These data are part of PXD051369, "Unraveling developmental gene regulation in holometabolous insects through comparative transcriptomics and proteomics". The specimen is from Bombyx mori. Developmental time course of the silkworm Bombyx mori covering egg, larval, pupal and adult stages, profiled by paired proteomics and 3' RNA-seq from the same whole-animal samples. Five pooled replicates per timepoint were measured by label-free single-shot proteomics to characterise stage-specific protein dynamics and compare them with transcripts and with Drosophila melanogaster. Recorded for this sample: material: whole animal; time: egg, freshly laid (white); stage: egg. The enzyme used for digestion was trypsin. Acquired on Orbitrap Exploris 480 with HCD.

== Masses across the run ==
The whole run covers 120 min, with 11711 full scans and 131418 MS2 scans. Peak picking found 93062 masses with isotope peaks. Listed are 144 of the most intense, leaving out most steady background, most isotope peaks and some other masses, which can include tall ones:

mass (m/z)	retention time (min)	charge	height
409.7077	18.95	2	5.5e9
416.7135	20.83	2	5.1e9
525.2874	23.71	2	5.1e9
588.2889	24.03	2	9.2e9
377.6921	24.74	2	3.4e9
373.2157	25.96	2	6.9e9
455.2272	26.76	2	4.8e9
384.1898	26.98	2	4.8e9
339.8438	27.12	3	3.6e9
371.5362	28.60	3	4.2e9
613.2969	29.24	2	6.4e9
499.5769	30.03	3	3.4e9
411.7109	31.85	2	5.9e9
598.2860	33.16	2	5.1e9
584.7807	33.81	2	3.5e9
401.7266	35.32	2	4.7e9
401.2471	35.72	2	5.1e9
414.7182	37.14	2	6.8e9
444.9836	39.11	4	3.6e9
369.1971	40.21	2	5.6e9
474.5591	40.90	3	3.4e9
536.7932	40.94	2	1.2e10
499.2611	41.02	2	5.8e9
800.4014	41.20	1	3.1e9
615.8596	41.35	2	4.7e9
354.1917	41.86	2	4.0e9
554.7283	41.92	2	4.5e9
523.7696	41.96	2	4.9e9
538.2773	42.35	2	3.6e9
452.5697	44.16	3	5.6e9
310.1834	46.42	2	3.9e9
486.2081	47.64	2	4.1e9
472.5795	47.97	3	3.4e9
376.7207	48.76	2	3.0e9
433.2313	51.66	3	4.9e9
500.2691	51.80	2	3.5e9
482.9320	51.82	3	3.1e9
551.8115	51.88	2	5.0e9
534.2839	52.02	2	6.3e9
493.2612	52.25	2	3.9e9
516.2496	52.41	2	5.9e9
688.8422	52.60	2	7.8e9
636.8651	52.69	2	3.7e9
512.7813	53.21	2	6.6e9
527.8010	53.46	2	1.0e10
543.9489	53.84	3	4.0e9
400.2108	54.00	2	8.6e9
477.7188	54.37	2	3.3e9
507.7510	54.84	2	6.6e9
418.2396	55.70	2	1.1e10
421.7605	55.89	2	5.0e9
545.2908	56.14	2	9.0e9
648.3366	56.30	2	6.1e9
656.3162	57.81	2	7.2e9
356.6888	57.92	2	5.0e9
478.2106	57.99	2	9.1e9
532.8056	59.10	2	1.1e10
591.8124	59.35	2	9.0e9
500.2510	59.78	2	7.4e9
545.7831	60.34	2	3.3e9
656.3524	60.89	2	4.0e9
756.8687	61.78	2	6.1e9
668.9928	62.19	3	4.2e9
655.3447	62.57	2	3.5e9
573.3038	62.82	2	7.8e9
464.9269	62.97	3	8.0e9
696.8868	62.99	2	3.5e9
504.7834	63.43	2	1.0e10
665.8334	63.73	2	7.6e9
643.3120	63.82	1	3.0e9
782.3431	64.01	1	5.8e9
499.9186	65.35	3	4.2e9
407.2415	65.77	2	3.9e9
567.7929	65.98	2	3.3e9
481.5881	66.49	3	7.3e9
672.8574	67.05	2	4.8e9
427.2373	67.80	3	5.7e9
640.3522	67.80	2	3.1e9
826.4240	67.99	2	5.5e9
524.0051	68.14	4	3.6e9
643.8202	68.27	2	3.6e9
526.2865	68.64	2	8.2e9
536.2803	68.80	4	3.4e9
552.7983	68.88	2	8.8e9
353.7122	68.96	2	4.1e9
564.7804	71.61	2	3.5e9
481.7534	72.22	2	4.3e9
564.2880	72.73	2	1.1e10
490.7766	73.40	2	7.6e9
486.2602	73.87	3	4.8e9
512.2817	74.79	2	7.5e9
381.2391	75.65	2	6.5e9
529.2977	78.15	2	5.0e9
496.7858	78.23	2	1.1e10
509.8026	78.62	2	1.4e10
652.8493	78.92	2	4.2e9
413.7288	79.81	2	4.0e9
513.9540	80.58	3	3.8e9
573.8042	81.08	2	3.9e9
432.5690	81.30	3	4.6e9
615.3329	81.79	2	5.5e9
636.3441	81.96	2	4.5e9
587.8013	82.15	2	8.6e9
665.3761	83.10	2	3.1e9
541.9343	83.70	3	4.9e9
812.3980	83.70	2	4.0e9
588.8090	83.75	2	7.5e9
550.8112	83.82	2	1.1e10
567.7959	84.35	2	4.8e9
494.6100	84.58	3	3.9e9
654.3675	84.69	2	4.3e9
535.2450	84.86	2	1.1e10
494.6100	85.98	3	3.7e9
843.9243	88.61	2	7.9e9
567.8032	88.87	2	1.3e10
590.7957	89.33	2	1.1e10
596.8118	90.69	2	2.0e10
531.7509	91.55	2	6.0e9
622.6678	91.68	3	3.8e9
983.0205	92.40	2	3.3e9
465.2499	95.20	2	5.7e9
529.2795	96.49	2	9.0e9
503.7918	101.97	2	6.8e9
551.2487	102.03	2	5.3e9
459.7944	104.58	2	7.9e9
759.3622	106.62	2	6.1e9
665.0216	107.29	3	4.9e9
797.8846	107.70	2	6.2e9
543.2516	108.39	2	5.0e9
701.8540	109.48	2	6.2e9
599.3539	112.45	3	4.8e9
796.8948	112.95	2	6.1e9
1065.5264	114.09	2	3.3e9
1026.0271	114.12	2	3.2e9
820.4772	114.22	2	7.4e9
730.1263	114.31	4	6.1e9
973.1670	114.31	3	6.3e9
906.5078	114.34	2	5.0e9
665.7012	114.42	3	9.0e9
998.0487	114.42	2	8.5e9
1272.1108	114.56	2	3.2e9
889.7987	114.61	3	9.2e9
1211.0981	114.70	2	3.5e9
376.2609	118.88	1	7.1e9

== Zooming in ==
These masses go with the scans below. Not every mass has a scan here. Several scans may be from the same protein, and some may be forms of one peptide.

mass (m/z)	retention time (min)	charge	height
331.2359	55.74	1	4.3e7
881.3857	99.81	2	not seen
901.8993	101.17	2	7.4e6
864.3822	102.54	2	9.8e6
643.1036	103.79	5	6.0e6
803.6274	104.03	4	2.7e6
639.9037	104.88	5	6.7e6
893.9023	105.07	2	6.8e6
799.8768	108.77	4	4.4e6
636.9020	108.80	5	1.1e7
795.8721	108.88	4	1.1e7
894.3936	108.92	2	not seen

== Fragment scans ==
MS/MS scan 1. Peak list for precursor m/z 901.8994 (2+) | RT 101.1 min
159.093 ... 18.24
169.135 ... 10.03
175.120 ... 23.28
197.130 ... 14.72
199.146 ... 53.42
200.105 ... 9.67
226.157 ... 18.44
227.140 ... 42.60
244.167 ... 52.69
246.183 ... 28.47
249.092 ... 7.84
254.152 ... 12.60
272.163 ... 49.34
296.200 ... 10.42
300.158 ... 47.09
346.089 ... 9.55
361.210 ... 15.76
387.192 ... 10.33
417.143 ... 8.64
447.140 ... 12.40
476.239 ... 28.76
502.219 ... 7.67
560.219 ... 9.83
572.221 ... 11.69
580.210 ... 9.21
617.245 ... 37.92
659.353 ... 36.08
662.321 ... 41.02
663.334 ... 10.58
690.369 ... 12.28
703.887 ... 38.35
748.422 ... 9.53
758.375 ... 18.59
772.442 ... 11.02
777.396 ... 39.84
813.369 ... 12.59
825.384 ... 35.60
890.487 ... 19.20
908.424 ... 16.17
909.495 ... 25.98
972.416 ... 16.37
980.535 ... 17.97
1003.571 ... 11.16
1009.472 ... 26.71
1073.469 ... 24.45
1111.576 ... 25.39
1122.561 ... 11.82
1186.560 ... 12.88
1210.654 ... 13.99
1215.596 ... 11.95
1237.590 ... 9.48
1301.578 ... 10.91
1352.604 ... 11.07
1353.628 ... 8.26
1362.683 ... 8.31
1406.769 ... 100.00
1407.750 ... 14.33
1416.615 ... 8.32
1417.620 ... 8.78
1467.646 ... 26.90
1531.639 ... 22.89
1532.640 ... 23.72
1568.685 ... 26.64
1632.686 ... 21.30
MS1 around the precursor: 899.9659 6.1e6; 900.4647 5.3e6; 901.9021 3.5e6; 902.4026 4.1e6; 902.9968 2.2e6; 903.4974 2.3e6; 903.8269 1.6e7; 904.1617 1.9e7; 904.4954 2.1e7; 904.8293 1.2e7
What it could be: {"(+57.02)-ITDDDLTM(+15.99)YWDDVK": 0.85}
Protein: Vitellogenin (VG, Q27309)
Fragment annotation: 244.167 is a2 | 272.163 is b2 | 662.321 is y5 | 617.245 is b5 | 825.384 is y6 | 476.239 is y4 | 246.183 is y2 | 1467.646 is y12-CH4SO | 1009.472 is y8-CH4SO | 1568.685 is y13-CH4SO | 1073.469 is y8 | 1532.640 is y12+i | 1531.639 is y12 | 1632.686 is y13 | 159.093 is imm W | 972.416 is y7 | 908.424 is y7-CH4SO | 361.210 is y3 | 1186.560 is y9 | 254.152 is b2-H2O | 813.369 is b7-H2O | 447.140 is internal TDDD | 1122.561 is y9-CH4SO | 1352.604 is y11-CH4SO | 1301.578 is y10 | 387.192 is b3 | 346.089 is internal DDD | 1237.590 is y10-CH4SO | 580.210 is internal YWDD | 1417.620 is y11+i | 417.143 is internal WDD | 1416.615 is y11 | 502.219 is b4

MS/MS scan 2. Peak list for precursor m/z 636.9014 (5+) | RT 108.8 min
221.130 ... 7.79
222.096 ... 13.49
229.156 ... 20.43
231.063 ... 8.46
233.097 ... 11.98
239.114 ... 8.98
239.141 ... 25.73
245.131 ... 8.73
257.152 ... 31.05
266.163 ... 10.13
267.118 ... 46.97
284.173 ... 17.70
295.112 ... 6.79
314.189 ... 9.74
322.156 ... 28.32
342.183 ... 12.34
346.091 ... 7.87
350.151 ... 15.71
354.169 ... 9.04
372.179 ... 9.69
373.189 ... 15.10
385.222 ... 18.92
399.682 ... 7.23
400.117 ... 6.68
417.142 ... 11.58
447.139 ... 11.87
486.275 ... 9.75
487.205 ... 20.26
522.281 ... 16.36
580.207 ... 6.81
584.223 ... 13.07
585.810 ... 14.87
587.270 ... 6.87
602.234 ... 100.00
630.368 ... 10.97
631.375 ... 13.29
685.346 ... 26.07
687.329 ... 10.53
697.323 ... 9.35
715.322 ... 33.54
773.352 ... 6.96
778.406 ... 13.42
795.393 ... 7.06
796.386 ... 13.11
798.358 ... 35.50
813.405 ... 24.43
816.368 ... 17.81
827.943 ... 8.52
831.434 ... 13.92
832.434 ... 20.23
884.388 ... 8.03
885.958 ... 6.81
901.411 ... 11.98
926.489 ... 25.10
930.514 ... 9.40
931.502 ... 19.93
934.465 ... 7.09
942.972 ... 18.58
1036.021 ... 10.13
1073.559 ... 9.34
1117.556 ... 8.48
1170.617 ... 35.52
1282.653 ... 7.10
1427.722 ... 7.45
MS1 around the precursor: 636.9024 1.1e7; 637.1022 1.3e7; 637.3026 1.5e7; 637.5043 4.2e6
What it could be: {"(+42.01)-ITDDDLTMYWDDVKEQPFLQYHTHK": 0.90}
Protein: Vitellogenin (VG, Q27309)
Fragment annotation: 602.234 is b5 | 267.118 is internal MY-CO | 1170.617 is y9 | 798.358 is b7-H2O | 715.322 is b6 | 257.152 is b2 | 322.156 is internal YW-CO | 685.346 is y5 | 239.141 is b2-H2O | 926.489 is y7 | 813.405 is y6 | 229.156 is a2 | 487.205 is b4 | 385.222 is y3 | 942.972 is y15²⁺ | 816.368 is b7 | 284.173 is y2 | 522.281 is y4 | 350.151 is internal YW | 373.189 is internal QPF | 585.810 is y9²⁺ | 778.406 is y12²⁺ | 796.386 is y6-NH3 | 584.223 is b5-H2O | 233.097 is internal TM | 447.139 is internal TDDD | 417.142 is internal WDD | 687.329 is a6 | 1036.021 is y16²⁺ | 266.163 is y2-H2O | 486.275 is internal QPFL | 372.179 is b3 | 1073.559 is y8 | 354.169 is b3-H2O | 239.114 is internal HT | 245.131 is internal PF | 827.943 is y13²⁺ | 231.063 is internal DD | 346.091 is internal DDD | 1427.722 is y11 | 934.465 is y15-NH3²⁺ | 795.393 is y6-H2O | 580.207 is internal YWDD | 295.112 is internal MY

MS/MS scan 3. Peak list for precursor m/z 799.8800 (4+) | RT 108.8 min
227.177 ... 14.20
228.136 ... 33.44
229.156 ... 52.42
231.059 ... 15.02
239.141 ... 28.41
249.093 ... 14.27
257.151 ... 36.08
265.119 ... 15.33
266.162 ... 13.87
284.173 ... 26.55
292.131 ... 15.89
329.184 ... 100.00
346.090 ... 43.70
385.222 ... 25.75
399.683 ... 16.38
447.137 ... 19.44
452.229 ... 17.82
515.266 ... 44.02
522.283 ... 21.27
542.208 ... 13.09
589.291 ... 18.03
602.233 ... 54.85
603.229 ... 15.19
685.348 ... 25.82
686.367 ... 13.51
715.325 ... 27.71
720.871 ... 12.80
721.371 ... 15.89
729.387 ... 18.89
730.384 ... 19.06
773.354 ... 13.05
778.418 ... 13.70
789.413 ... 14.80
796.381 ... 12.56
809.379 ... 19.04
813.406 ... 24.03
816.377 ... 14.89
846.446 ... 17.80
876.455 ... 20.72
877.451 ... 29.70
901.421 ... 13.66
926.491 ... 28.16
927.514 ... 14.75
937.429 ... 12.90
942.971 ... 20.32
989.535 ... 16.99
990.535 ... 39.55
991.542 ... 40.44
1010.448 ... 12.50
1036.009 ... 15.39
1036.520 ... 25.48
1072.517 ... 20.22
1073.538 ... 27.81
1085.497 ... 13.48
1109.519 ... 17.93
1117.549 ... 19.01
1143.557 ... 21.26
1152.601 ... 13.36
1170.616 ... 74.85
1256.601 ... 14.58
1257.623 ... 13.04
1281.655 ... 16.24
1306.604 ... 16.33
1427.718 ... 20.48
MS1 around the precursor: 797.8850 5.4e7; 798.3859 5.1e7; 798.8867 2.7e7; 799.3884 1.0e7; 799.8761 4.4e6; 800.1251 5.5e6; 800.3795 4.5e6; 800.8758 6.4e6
Against scan 2, the neutral mass is about 16.02 Da heavier. Recurring here: that scan's y5, y6, y7, y9, y11, y12²⁺, y15²⁺ and y16²⁺.
What it could be: {"(+42.01)-ITDDDLTM(+15.99)YWDDVKEQPFLQYHTHK": 0.85}
Protein: Vitellogenin (VG, Q27309)
Fragment annotation: 1170.616 is y9 | 602.233 is b5 | 229.156 is a2 | 346.090 is internal DDD | 257.151 is b2 | 239.141 is b2-H2O | 926.491 is y7 | 715.325 is b6 | 284.173 is y2 | 685.348 is y5 | 385.222 is y3 | 1036.520 is y16²⁺+i | 813.406 is y6 | 522.283 is y4 | 876.455 is y14-H2O²⁺ | 1427.718 is y11 | 942.971 is y15²⁺ | 447.137 is internal TDDD | 1117.549 is y17²⁺ | 1281.655 is y10-NH3 | 292.131 is internal QY | 1036.009 is y16²⁺ | 816.377 is b7 | 249.093 is internal TM(+15.99) | 266.162 is y2-H2O | 778.418 is y12²⁺ | 1152.601 is y9-H2O | 796.381 is y6-NH3

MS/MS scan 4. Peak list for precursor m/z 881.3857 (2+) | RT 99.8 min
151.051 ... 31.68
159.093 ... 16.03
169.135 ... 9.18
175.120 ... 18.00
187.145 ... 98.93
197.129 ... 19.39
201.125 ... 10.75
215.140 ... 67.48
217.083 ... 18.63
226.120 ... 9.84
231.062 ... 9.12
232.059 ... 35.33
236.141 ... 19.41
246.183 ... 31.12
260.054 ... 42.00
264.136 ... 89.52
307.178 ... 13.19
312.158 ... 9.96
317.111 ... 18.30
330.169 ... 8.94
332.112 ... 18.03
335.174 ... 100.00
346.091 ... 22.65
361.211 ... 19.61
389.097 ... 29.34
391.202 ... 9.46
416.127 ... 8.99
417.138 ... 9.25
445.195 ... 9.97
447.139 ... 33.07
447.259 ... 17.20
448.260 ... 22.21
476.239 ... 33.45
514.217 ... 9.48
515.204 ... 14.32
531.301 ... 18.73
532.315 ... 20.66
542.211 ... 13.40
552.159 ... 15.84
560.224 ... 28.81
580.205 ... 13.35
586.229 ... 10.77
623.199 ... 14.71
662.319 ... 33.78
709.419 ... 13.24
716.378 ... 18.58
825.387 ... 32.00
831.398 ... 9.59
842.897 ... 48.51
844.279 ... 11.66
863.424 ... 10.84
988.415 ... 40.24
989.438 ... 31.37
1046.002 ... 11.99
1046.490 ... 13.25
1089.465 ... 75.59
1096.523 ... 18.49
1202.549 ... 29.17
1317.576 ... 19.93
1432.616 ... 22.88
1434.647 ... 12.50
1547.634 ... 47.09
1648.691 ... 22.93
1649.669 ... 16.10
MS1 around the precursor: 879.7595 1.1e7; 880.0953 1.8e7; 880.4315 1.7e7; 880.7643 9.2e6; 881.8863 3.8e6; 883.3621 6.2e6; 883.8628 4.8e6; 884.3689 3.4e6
Compared with scan 1, this peptide measures about 41.03 Da lighter. The peaks in common include that scan's y2, y3, y4, y5 and y6.
What it could be: {"ITDDDLTM(+31.99)YWDDVK": 0.90}
Protein: Vitellogenin (VG, Q27309)
Fragment annotation: 187.145 is a2 | 1089.465 is y8 | 215.140 is b2 | 1547.634 is y12 | 988.415 is y7 | 662.319 is y5 | 476.239 is y4 | 447.139 is internal TDDD | 825.387 is y6 | 246.183 is y2 | 1202.549 is y9 | 560.224 is b5 | 1648.691 is y13 | 1432.616 is y11 | 346.091 is internal DDD | 1317.576 is y10 | 361.211 is y3 | 197.129 is b2-H2O | 217.083 is internal TD | 332.112 is internal TDD | 159.093 is imm W | 542.211 is b5-H2O | 580.205 is internal YWDD | 445.195 is b4 | 312.158 is b3-H2O | 231.062 is internal DD | 330.169 is b3

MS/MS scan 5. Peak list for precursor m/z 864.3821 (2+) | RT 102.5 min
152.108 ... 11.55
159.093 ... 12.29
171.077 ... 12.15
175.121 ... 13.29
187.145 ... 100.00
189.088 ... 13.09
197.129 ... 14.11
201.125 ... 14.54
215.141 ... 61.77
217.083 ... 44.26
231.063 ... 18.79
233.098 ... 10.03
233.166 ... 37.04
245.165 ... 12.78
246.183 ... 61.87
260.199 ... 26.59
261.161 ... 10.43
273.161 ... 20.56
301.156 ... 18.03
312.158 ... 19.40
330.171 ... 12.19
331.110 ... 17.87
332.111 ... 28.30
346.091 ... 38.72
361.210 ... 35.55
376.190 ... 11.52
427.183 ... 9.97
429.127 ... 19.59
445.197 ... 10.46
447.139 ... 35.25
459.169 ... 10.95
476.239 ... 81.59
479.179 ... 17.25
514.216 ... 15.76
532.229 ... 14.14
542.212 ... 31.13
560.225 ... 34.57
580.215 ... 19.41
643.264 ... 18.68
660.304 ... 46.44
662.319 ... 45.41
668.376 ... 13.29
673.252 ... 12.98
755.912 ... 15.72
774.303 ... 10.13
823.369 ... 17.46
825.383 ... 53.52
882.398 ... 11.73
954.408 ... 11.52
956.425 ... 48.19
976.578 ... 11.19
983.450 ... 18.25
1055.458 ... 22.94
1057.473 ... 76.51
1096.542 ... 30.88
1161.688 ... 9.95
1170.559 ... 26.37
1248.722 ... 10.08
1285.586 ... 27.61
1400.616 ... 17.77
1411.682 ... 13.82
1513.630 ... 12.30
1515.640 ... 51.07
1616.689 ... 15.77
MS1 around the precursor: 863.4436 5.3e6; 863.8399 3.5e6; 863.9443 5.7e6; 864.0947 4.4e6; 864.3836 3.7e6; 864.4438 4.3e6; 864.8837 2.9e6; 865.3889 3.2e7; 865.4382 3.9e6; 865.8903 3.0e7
Against scan 1, this peptide measures about 75.03 Da lighter. The peaks in common include scan 1's y2, y3, y4, y5 and y6.
What it could be: {"ITDDDLT(-18.01)M(+15.99)YWDDVK": 0.85}
Protein: Vitellogenin (VG, Q27309)
Fragment annotation: 187.145 is a2 | 476.239 is y4 | 246.183 is y2 | 215.141 is b2 | 825.383 is y6 | 662.319 is y5 | 346.091 is internal DDD | 361.210 is y3 | 447.139 is internal TDDD | 560.225 is b5 | 542.212 is b5-H2O | 332.111 is internal TDD | 1055.458 is y8 | 312.158 is b3-H2O | 532.229 is a5 | 197.129 is b2-H2O | 1513.630 is y12 | 159.093 is imm W | 330.171 is b3 | 954.408 is y7-H2O | 445.197 is b4 | 427.183 is b4-H2O

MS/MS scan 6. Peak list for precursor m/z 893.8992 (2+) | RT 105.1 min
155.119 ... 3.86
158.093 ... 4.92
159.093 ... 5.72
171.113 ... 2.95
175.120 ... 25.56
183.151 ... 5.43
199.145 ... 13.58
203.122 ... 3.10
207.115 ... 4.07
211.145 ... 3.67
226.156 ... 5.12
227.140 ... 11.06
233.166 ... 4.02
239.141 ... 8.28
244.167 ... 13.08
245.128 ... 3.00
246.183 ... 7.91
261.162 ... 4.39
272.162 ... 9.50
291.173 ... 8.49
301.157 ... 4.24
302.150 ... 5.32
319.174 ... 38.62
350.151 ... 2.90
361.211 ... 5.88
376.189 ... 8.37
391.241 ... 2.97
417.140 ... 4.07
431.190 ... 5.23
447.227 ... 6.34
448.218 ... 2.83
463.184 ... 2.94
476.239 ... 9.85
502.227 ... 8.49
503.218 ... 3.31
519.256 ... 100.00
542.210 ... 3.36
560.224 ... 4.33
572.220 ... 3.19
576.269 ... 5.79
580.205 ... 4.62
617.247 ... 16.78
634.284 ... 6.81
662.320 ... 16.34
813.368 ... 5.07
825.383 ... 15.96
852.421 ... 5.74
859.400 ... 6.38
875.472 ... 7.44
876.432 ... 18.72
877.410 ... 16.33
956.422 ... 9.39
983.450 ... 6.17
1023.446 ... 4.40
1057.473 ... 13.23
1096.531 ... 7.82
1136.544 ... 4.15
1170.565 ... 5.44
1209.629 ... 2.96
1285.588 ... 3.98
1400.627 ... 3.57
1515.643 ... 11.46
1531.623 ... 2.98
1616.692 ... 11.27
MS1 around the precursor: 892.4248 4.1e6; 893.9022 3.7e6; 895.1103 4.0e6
Relative to scan 1, the neutral mass is about 16.00 Da lighter. Shared peaks include that scan's b2, b5, y2, y3, y4, y5 and y6. Moved by the same mass: scan 1's y7 to 956.422, y8 to 1057.473, y9 to 1170.565, y10 to 1285.588, y11 to 1400.627.
What it could be: {"(+57.02)-ITDDDLTMYWDDVK": 0.90}
Protein: Vitellogenin (VG, Q27309)
Fragment annotation: 617.247 is b5 | 662.320 is y5 | 825.383 is y6 | 1057.473 is y8 | 244.167 is a2 | 1515.643 is y12 | 1616.692 is y13 | 476.239 is y4 | 272.162 is b2 | 956.422 is y7 | 246.183 is y2 | 361.211 is y3 | 159.093 is imm W | 1170.565 is y9 | 813.368 is b7-H2O | 580.205 is internal YWDD | 1285.588 is y10 | 1400.627 is y11 | 171.113 is b1

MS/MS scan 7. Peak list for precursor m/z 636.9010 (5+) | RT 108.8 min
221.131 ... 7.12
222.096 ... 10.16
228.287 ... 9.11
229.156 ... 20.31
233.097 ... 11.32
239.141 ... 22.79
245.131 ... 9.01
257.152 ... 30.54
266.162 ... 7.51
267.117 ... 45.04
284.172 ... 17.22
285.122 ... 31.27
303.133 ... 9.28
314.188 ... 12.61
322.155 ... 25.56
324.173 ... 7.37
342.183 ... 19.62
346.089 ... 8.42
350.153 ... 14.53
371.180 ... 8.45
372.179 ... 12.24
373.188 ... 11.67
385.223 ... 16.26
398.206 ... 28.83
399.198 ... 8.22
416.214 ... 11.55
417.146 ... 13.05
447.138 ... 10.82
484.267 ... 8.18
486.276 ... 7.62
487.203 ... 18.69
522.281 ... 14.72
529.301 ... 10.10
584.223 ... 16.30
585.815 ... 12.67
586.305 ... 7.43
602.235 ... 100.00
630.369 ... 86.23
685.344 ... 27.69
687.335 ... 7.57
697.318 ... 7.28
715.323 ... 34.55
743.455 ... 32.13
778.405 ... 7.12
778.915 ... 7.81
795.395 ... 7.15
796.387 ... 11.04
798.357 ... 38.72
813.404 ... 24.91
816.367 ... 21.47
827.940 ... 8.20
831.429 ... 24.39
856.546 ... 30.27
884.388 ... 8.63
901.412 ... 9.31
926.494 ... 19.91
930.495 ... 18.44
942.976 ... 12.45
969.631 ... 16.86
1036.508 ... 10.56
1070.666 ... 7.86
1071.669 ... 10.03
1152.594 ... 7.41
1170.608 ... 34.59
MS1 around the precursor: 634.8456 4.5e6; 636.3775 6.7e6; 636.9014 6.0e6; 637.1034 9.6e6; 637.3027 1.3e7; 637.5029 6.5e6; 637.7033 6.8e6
The same precursor as scan 2 and at about the same time. The peaks in common include scan 2's y5, y6, y7, y9, y9²⁺, y12²⁺, y13²⁺ and y15²⁺.
What it could be: {"(+42.01)-ITDDDLTMYWDDVKEQPFLQYHTHK": 0.90}
Protein: Vitellogenin (VG, Q27309)
Fragment annotation: 602.235 is b5 | 798.357 is b7-H2O | 1170.608 is y9 | 715.323 is b6 | 257.152 is b2 | 398.206 is y6-H2O²⁺ | 685.344 is y5 | 322.155 is internal YW-CO | 813.404 is y6 | 239.141 is b2-H2O | 816.367 is b7 | 229.156 is a2 | 926.494 is y7 | 487.203 is b4 | 284.172 is y2 | 584.223 is b5-H2O | 385.223 is y3 | 522.281 is y4 | 350.153 is internal YW | 417.146 is internal WDD | 585.815 is y9²⁺ | 942.976 is y15²⁺ | 372.179 is b3 | 373.188 is internal QPF | 233.097 is internal TM | 796.387 is y6-NH3 | 447.138 is internal TDDD | 245.131 is internal PF | 346.089 is internal DDD | 827.940 is y13²⁺ | 486.276 is internal QPFL | 266.162 is y2-H2O | 1152.594 is y9-H2O | 697.318 is b6-H2O | 795.395 is y6-H2O | 778.405 is y12²⁺

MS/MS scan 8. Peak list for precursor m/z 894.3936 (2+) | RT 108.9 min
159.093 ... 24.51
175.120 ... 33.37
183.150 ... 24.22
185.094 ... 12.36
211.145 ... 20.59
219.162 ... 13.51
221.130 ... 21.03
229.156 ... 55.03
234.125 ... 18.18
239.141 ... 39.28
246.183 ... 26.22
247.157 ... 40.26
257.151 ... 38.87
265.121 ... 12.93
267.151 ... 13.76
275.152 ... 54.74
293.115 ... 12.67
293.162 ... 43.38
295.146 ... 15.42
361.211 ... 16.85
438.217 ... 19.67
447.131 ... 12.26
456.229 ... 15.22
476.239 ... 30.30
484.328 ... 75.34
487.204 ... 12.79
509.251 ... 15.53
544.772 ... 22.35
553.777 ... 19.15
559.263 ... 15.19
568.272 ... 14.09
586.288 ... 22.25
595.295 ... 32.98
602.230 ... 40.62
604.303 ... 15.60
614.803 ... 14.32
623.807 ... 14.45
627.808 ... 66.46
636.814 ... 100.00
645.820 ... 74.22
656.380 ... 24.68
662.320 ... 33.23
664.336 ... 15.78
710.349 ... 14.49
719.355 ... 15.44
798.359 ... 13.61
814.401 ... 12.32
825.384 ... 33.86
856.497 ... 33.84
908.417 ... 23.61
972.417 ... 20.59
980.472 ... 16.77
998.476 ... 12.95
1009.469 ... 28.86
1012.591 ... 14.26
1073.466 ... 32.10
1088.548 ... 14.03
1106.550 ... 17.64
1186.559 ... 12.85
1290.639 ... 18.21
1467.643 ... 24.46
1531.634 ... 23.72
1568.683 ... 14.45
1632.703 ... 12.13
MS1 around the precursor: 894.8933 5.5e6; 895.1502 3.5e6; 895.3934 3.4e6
Compared with scan 1, this peptide measures about 15.01 Da lighter. Recurring here: scan 1's y4, y5, y6, y7, y8, y9, y12 and y13. Shifted by that mass: that scan's b2 to 257.151, b4 to 487.204, b5 to 602.230.
What it could be: {"(+42.01)-ITDDDLTM(+15.99)YWDDVK": 0.90}
Protein: Vitellogenin (VG, Q27309)
Fragment annotation: 229.156 is a2 | 602.230 is b5 | 239.141 is b2-H2O | 257.151 is b2 | 825.384 is y6 | 662.320 is y5 | 1073.466 is y8 | 476.239 is y4 | 1009.469 is y8-CH4SO | 246.183 is y2 | 159.093 is imm W | 1467.643 is y12-CH4SO | 1531.634 is y12 | 908.417 is y7-CH4SO | 972.417 is y7 | 361.211 is y3 | 1568.683 is y13-CH4SO | 798.359 is b7-H2O | 1186.559 is y9 | 487.204 is b4 | 1632.703 is y13

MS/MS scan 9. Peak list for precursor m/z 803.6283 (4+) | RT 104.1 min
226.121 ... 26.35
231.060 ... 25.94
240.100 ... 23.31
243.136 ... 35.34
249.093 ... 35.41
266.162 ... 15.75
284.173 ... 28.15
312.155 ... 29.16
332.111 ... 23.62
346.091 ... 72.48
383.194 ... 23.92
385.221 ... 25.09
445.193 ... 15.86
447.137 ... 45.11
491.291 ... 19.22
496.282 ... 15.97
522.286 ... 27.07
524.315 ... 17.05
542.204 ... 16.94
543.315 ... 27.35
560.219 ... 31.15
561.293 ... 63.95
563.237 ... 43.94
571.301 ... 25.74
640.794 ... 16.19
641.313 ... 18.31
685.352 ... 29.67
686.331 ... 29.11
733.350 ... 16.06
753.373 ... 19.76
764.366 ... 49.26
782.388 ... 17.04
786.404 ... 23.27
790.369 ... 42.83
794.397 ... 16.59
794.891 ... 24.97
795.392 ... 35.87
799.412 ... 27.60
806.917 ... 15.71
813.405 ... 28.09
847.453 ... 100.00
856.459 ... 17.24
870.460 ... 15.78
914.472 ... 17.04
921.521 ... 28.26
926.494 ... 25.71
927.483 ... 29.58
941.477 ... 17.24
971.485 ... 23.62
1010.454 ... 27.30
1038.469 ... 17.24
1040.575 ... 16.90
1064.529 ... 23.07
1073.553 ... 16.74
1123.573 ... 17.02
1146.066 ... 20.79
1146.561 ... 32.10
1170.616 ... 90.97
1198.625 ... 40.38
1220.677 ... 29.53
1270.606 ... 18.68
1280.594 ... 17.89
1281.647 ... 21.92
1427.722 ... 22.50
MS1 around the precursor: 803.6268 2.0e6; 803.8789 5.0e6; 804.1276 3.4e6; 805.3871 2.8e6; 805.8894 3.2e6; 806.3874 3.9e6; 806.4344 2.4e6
Compared with scan 3, this peptide measures about 14.99 Da heavier. The peaks in common include that scan's y2, y3, y4, y5, y6, y7, y9 and y11.
What it could be: {"ITDDDLTM(+15.99)YWDDVK(+57.02)EQPFLQYHTHK": 0.85}
Protein: Vitellogenin (VG, Q27309)
Fragment annotation: 847.453 is y13-H2O²⁺ | 1170.616 is y9 | 346.091 is internal DDD | 764.366 is y17³⁺ | 447.137 is internal TDDD | 795.392 is y6-H2O | 249.093 is internal TM(+15.99) | 1146.561 is y17²⁺+i | 560.219 is b5 | 685.352 is y5 | 312.155 is b3-H2O | 284.173 is y2 | 813.405 is y6 | 522.286 is y4 | 226.121 is internal QP | 571.301 is y13³⁺ | 926.494 is y7 | 385.221 is y3 | 332.111 is internal TDD | 971.485 is y15²⁺ | 786.404 is internal PFLQYH | 1064.529 is y16²⁺ | 1427.722 is y11 | 1281.647 is y10-NH3 | 1146.066 is y17²⁺ | 641.313 is y10-NH3²⁺ | 856.459 is y13²⁺ | 542.204 is b5-H2O | 1073.553 is y8 | 445.193 is b4 | 266.162 is y2-H2O | 806.917 is y12²⁺

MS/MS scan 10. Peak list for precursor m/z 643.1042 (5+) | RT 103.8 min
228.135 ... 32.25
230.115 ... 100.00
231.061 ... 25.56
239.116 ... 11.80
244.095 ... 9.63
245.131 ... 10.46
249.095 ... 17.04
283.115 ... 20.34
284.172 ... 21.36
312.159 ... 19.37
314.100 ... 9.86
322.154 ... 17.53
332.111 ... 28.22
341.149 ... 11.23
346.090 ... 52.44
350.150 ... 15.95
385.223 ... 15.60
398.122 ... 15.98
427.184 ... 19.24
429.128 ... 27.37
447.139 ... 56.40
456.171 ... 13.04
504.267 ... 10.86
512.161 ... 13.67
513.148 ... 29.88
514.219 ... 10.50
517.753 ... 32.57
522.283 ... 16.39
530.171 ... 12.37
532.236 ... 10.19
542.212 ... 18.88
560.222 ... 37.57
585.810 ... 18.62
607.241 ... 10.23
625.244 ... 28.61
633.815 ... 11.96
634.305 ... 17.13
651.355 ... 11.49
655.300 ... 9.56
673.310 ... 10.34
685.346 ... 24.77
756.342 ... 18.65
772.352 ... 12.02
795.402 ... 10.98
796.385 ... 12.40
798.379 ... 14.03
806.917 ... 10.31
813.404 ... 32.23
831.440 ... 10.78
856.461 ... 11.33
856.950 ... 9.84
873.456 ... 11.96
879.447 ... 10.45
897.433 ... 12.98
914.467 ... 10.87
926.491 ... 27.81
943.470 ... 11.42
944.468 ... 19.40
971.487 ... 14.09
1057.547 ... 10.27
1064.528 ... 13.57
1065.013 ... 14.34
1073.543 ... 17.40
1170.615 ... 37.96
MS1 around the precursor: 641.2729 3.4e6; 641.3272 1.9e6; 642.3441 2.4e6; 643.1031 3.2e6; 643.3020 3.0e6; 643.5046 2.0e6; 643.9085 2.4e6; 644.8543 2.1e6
Same neutral mass as scan 9, at another charge and at about the same time. Recurring here: that scan's y6, y7, y8, y9, y12²⁺, y13²⁺, y15²⁺ and y16²⁺.
What it could be: {"ITDDDLTM(+15.99)YWDDVK(+57.02)EQPFLQYHTHK": 0.65}
Protein: Vitellogenin (VG, Q27309), if the peptide is right
Fragment annotation: 447.139 is internal TDDD | 346.090 is internal DDD | 1170.615 is y9 | 560.222 is b5 | 813.404 is y6 | 332.111 is internal TDD | 926.491 is y7 | 685.346 is y5 | 284.172 is y2 | 312.159 is b3-H2O | 427.184 is b4-H2O | 542.212 is b5-H2O | 756.342 is b7-H2O | 585.810 is y9²⁺ | 1073.543 is y8 | 522.283 is y4 | 385.223 is y3 | 971.487 is y15²⁺ | 1064.528 is y16²⁺ | 796.385 is y6-NH3 | 856.461 is y13²⁺ | 795.402 is y6-H2O | 504.267 is y4-H2O | 673.310 is b6 | 806.917 is y12²⁺ | 314.100 is internal TDD-H2O | 655.300 is b6-H2O

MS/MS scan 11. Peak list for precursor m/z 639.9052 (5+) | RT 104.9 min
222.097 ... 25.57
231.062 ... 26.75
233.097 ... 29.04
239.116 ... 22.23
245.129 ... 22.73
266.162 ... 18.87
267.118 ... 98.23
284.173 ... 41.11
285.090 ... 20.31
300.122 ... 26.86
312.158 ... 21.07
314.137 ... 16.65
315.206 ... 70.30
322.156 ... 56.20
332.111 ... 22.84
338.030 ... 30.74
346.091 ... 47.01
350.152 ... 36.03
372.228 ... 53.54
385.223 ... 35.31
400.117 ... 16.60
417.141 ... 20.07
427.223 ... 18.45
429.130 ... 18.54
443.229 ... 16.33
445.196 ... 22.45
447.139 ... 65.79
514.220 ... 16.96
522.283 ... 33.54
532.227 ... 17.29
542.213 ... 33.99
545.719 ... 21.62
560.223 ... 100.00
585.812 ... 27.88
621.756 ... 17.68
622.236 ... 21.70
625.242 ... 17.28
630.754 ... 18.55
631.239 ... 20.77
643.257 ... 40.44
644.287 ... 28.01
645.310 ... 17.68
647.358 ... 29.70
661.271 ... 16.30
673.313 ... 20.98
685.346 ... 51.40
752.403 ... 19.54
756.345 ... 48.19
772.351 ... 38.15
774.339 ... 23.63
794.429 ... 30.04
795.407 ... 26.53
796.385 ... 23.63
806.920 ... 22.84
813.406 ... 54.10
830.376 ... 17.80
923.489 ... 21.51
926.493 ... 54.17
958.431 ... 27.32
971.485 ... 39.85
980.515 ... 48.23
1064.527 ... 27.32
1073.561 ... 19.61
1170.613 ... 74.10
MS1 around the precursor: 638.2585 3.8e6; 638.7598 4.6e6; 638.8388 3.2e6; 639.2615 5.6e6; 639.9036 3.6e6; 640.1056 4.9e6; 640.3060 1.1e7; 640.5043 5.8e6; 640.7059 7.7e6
Against scan 2, the neutral mass is about 15.02 Da heavier. The peaks in common include scan 2's y3, y4, y5, y6, y7, y8, y9 and y9²⁺.
What it could be: {"ITDDDLTMYWDDVK(+57.02)EQPFLQYHTHK": 0.65}
Protein: Vitellogenin (VG, Q27309), if the peptide is right
Fragment annotation: 560.223 is b5 | 1170.613 is y9 | 447.139 is internal TDDD | 926.493 is y7 | 813.406 is y6 | 685.346 is y5 | 756.345 is b7-H2O | 346.091 is internal DDD | 284.173 is y2 | 971.485 is y15²⁺ | 385.223 is y3 | 542.213 is b5-H2O | 522.283 is y4 | 585.812 is y9²⁺ | 1064.527 is y16²⁺ | 796.385 is y6-NH3 | 332.111 is internal TDD | 806.920 is y12²⁺ | 445.196 is b4 | 312.158 is b3-H2O | 673.313 is b6 | 417.141 is internal WDD | 1073.561 is y8 | 266.162 is y2-H2O | 645.310 is a6 | 532.227 is a5 | 443.229 is internal K(+57.02)EQ

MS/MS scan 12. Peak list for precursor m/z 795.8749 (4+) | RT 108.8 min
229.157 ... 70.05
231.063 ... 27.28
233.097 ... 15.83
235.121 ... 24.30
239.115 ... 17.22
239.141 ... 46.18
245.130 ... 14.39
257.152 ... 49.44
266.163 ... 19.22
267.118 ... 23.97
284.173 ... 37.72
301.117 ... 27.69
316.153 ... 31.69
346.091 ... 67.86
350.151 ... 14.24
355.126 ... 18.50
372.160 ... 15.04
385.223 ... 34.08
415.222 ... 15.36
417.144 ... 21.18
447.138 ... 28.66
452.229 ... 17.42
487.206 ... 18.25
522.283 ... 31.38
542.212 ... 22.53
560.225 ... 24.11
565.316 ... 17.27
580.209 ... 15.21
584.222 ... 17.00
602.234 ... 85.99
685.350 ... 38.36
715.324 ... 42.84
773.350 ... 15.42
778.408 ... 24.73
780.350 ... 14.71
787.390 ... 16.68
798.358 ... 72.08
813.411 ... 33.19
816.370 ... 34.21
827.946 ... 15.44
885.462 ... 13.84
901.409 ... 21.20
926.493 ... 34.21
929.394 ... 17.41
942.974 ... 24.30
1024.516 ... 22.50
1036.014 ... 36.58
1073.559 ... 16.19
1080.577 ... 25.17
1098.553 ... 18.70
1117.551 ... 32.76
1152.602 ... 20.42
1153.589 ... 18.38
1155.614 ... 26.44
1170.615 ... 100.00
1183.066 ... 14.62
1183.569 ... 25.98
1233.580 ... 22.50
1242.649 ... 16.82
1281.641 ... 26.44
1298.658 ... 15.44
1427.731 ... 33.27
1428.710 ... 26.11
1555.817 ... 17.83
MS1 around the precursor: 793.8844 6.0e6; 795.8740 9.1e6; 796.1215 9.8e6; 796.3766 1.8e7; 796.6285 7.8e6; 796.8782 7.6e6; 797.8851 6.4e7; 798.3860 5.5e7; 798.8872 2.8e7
The same neutral mass as scan 2, at another charge and at about the same time. The peaks in common include scan 2's y7, y8, y9, y11, y12²⁺, y13²⁺, y15²⁺ and y16²⁺.
What it could be: {"(+42.01)-ITDDDLTMYWDDVKEQPFLQYHTHK": 0.90}
Protein: Vitellogenin (VG, Q27309)
Fragment annotation: 1170.615 is y9 | 602.234 is b5 | 798.358 is b7-H2O | 229.157 is a2 | 346.091 is internal DDD | 257.152 is b2 | 239.141 is b2-H2O | 715.324 is b6 | 685.350 is y5 | 284.173 is y2 | 1036.014 is y16²⁺ | 816.370 is b7 | 926.493 is y7 | 385.223 is y3 | 1427.731 is y11 | 813.411 is y6 | 1117.551 is y17²⁺ | 522.283 is y4 | 447.138 is internal TDDD | 231.063 is internal DD | 1281.641 is y10-NH3 | 1183.569 is y18²⁺+i | 778.408 is y12²⁺ | 942.974 is y15²⁺ | 1233.580 is y19²⁺ | 417.144 is internal WDD | 1152.602 is y9-H2O | 266.163 is y2-H2O | 1153.589 is y9-NH3 | 487.206 is b4 | 1555.817 is y12 | 929.394 is b8-H2O | 239.115 is internal HT | 584.222 is b5-H2O | 1073.559 is y8 | 233.097 is internal TM | 827.946 is y13²⁺ | 1298.658 is y10 | 580.209 is internal YWDD | 1183.066 is y18²⁺ | 245.130 is internal PF | 350.151 is internal YW | 885.462 is y14²⁺

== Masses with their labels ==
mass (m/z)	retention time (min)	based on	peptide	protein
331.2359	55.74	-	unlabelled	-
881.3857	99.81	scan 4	ITDDDLTM(+31.99)YWDDVK	VG
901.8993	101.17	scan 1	(+57.02)-ITDDDLTM(+15.99)YWDDVK	VG
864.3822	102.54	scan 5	ITDDDLT(-18.01)M(+15.99)YWDDVK	VG
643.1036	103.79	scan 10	ITDDDLTM(+15.99)YWDDVK(+57.02)EQPFLQYHTHK (uncertain)	VG, if the peptide is right
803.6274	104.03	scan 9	ITDDDLTM(+15.99)YWDDVK(+57.02)EQPFLQYHTHK	VG
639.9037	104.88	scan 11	ITDDDLTMYWDDVK(+57.02)EQPFLQYHTHK (uncertain)	VG, if the peptide is right
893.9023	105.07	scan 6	(+57.02)-ITDDDLTMYWDDVK	VG
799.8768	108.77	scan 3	(+42.01)-ITDDDLTM(+15.99)YWDDVKEQPFLQYHTHK	VG
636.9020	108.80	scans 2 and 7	(+42.01)-ITDDDLTMYWDDVKEQPFLQYHTHK	VG
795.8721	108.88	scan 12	(+42.01)-ITDDDLTMYWDDVKEQPFLQYHTHK	VG
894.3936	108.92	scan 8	(+42.01)-ITDDDLTM(+15.99)YWDDVK	VG

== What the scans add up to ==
- Scans 1, 2, 3, 4, 5, 6, 7, 8, 9 and 12: 2 peptides of Vitellogenin (VG, Q27309). These scans cover residues 1541-1565 of its 1782 residues. Scans 10 and 11 may belong here too.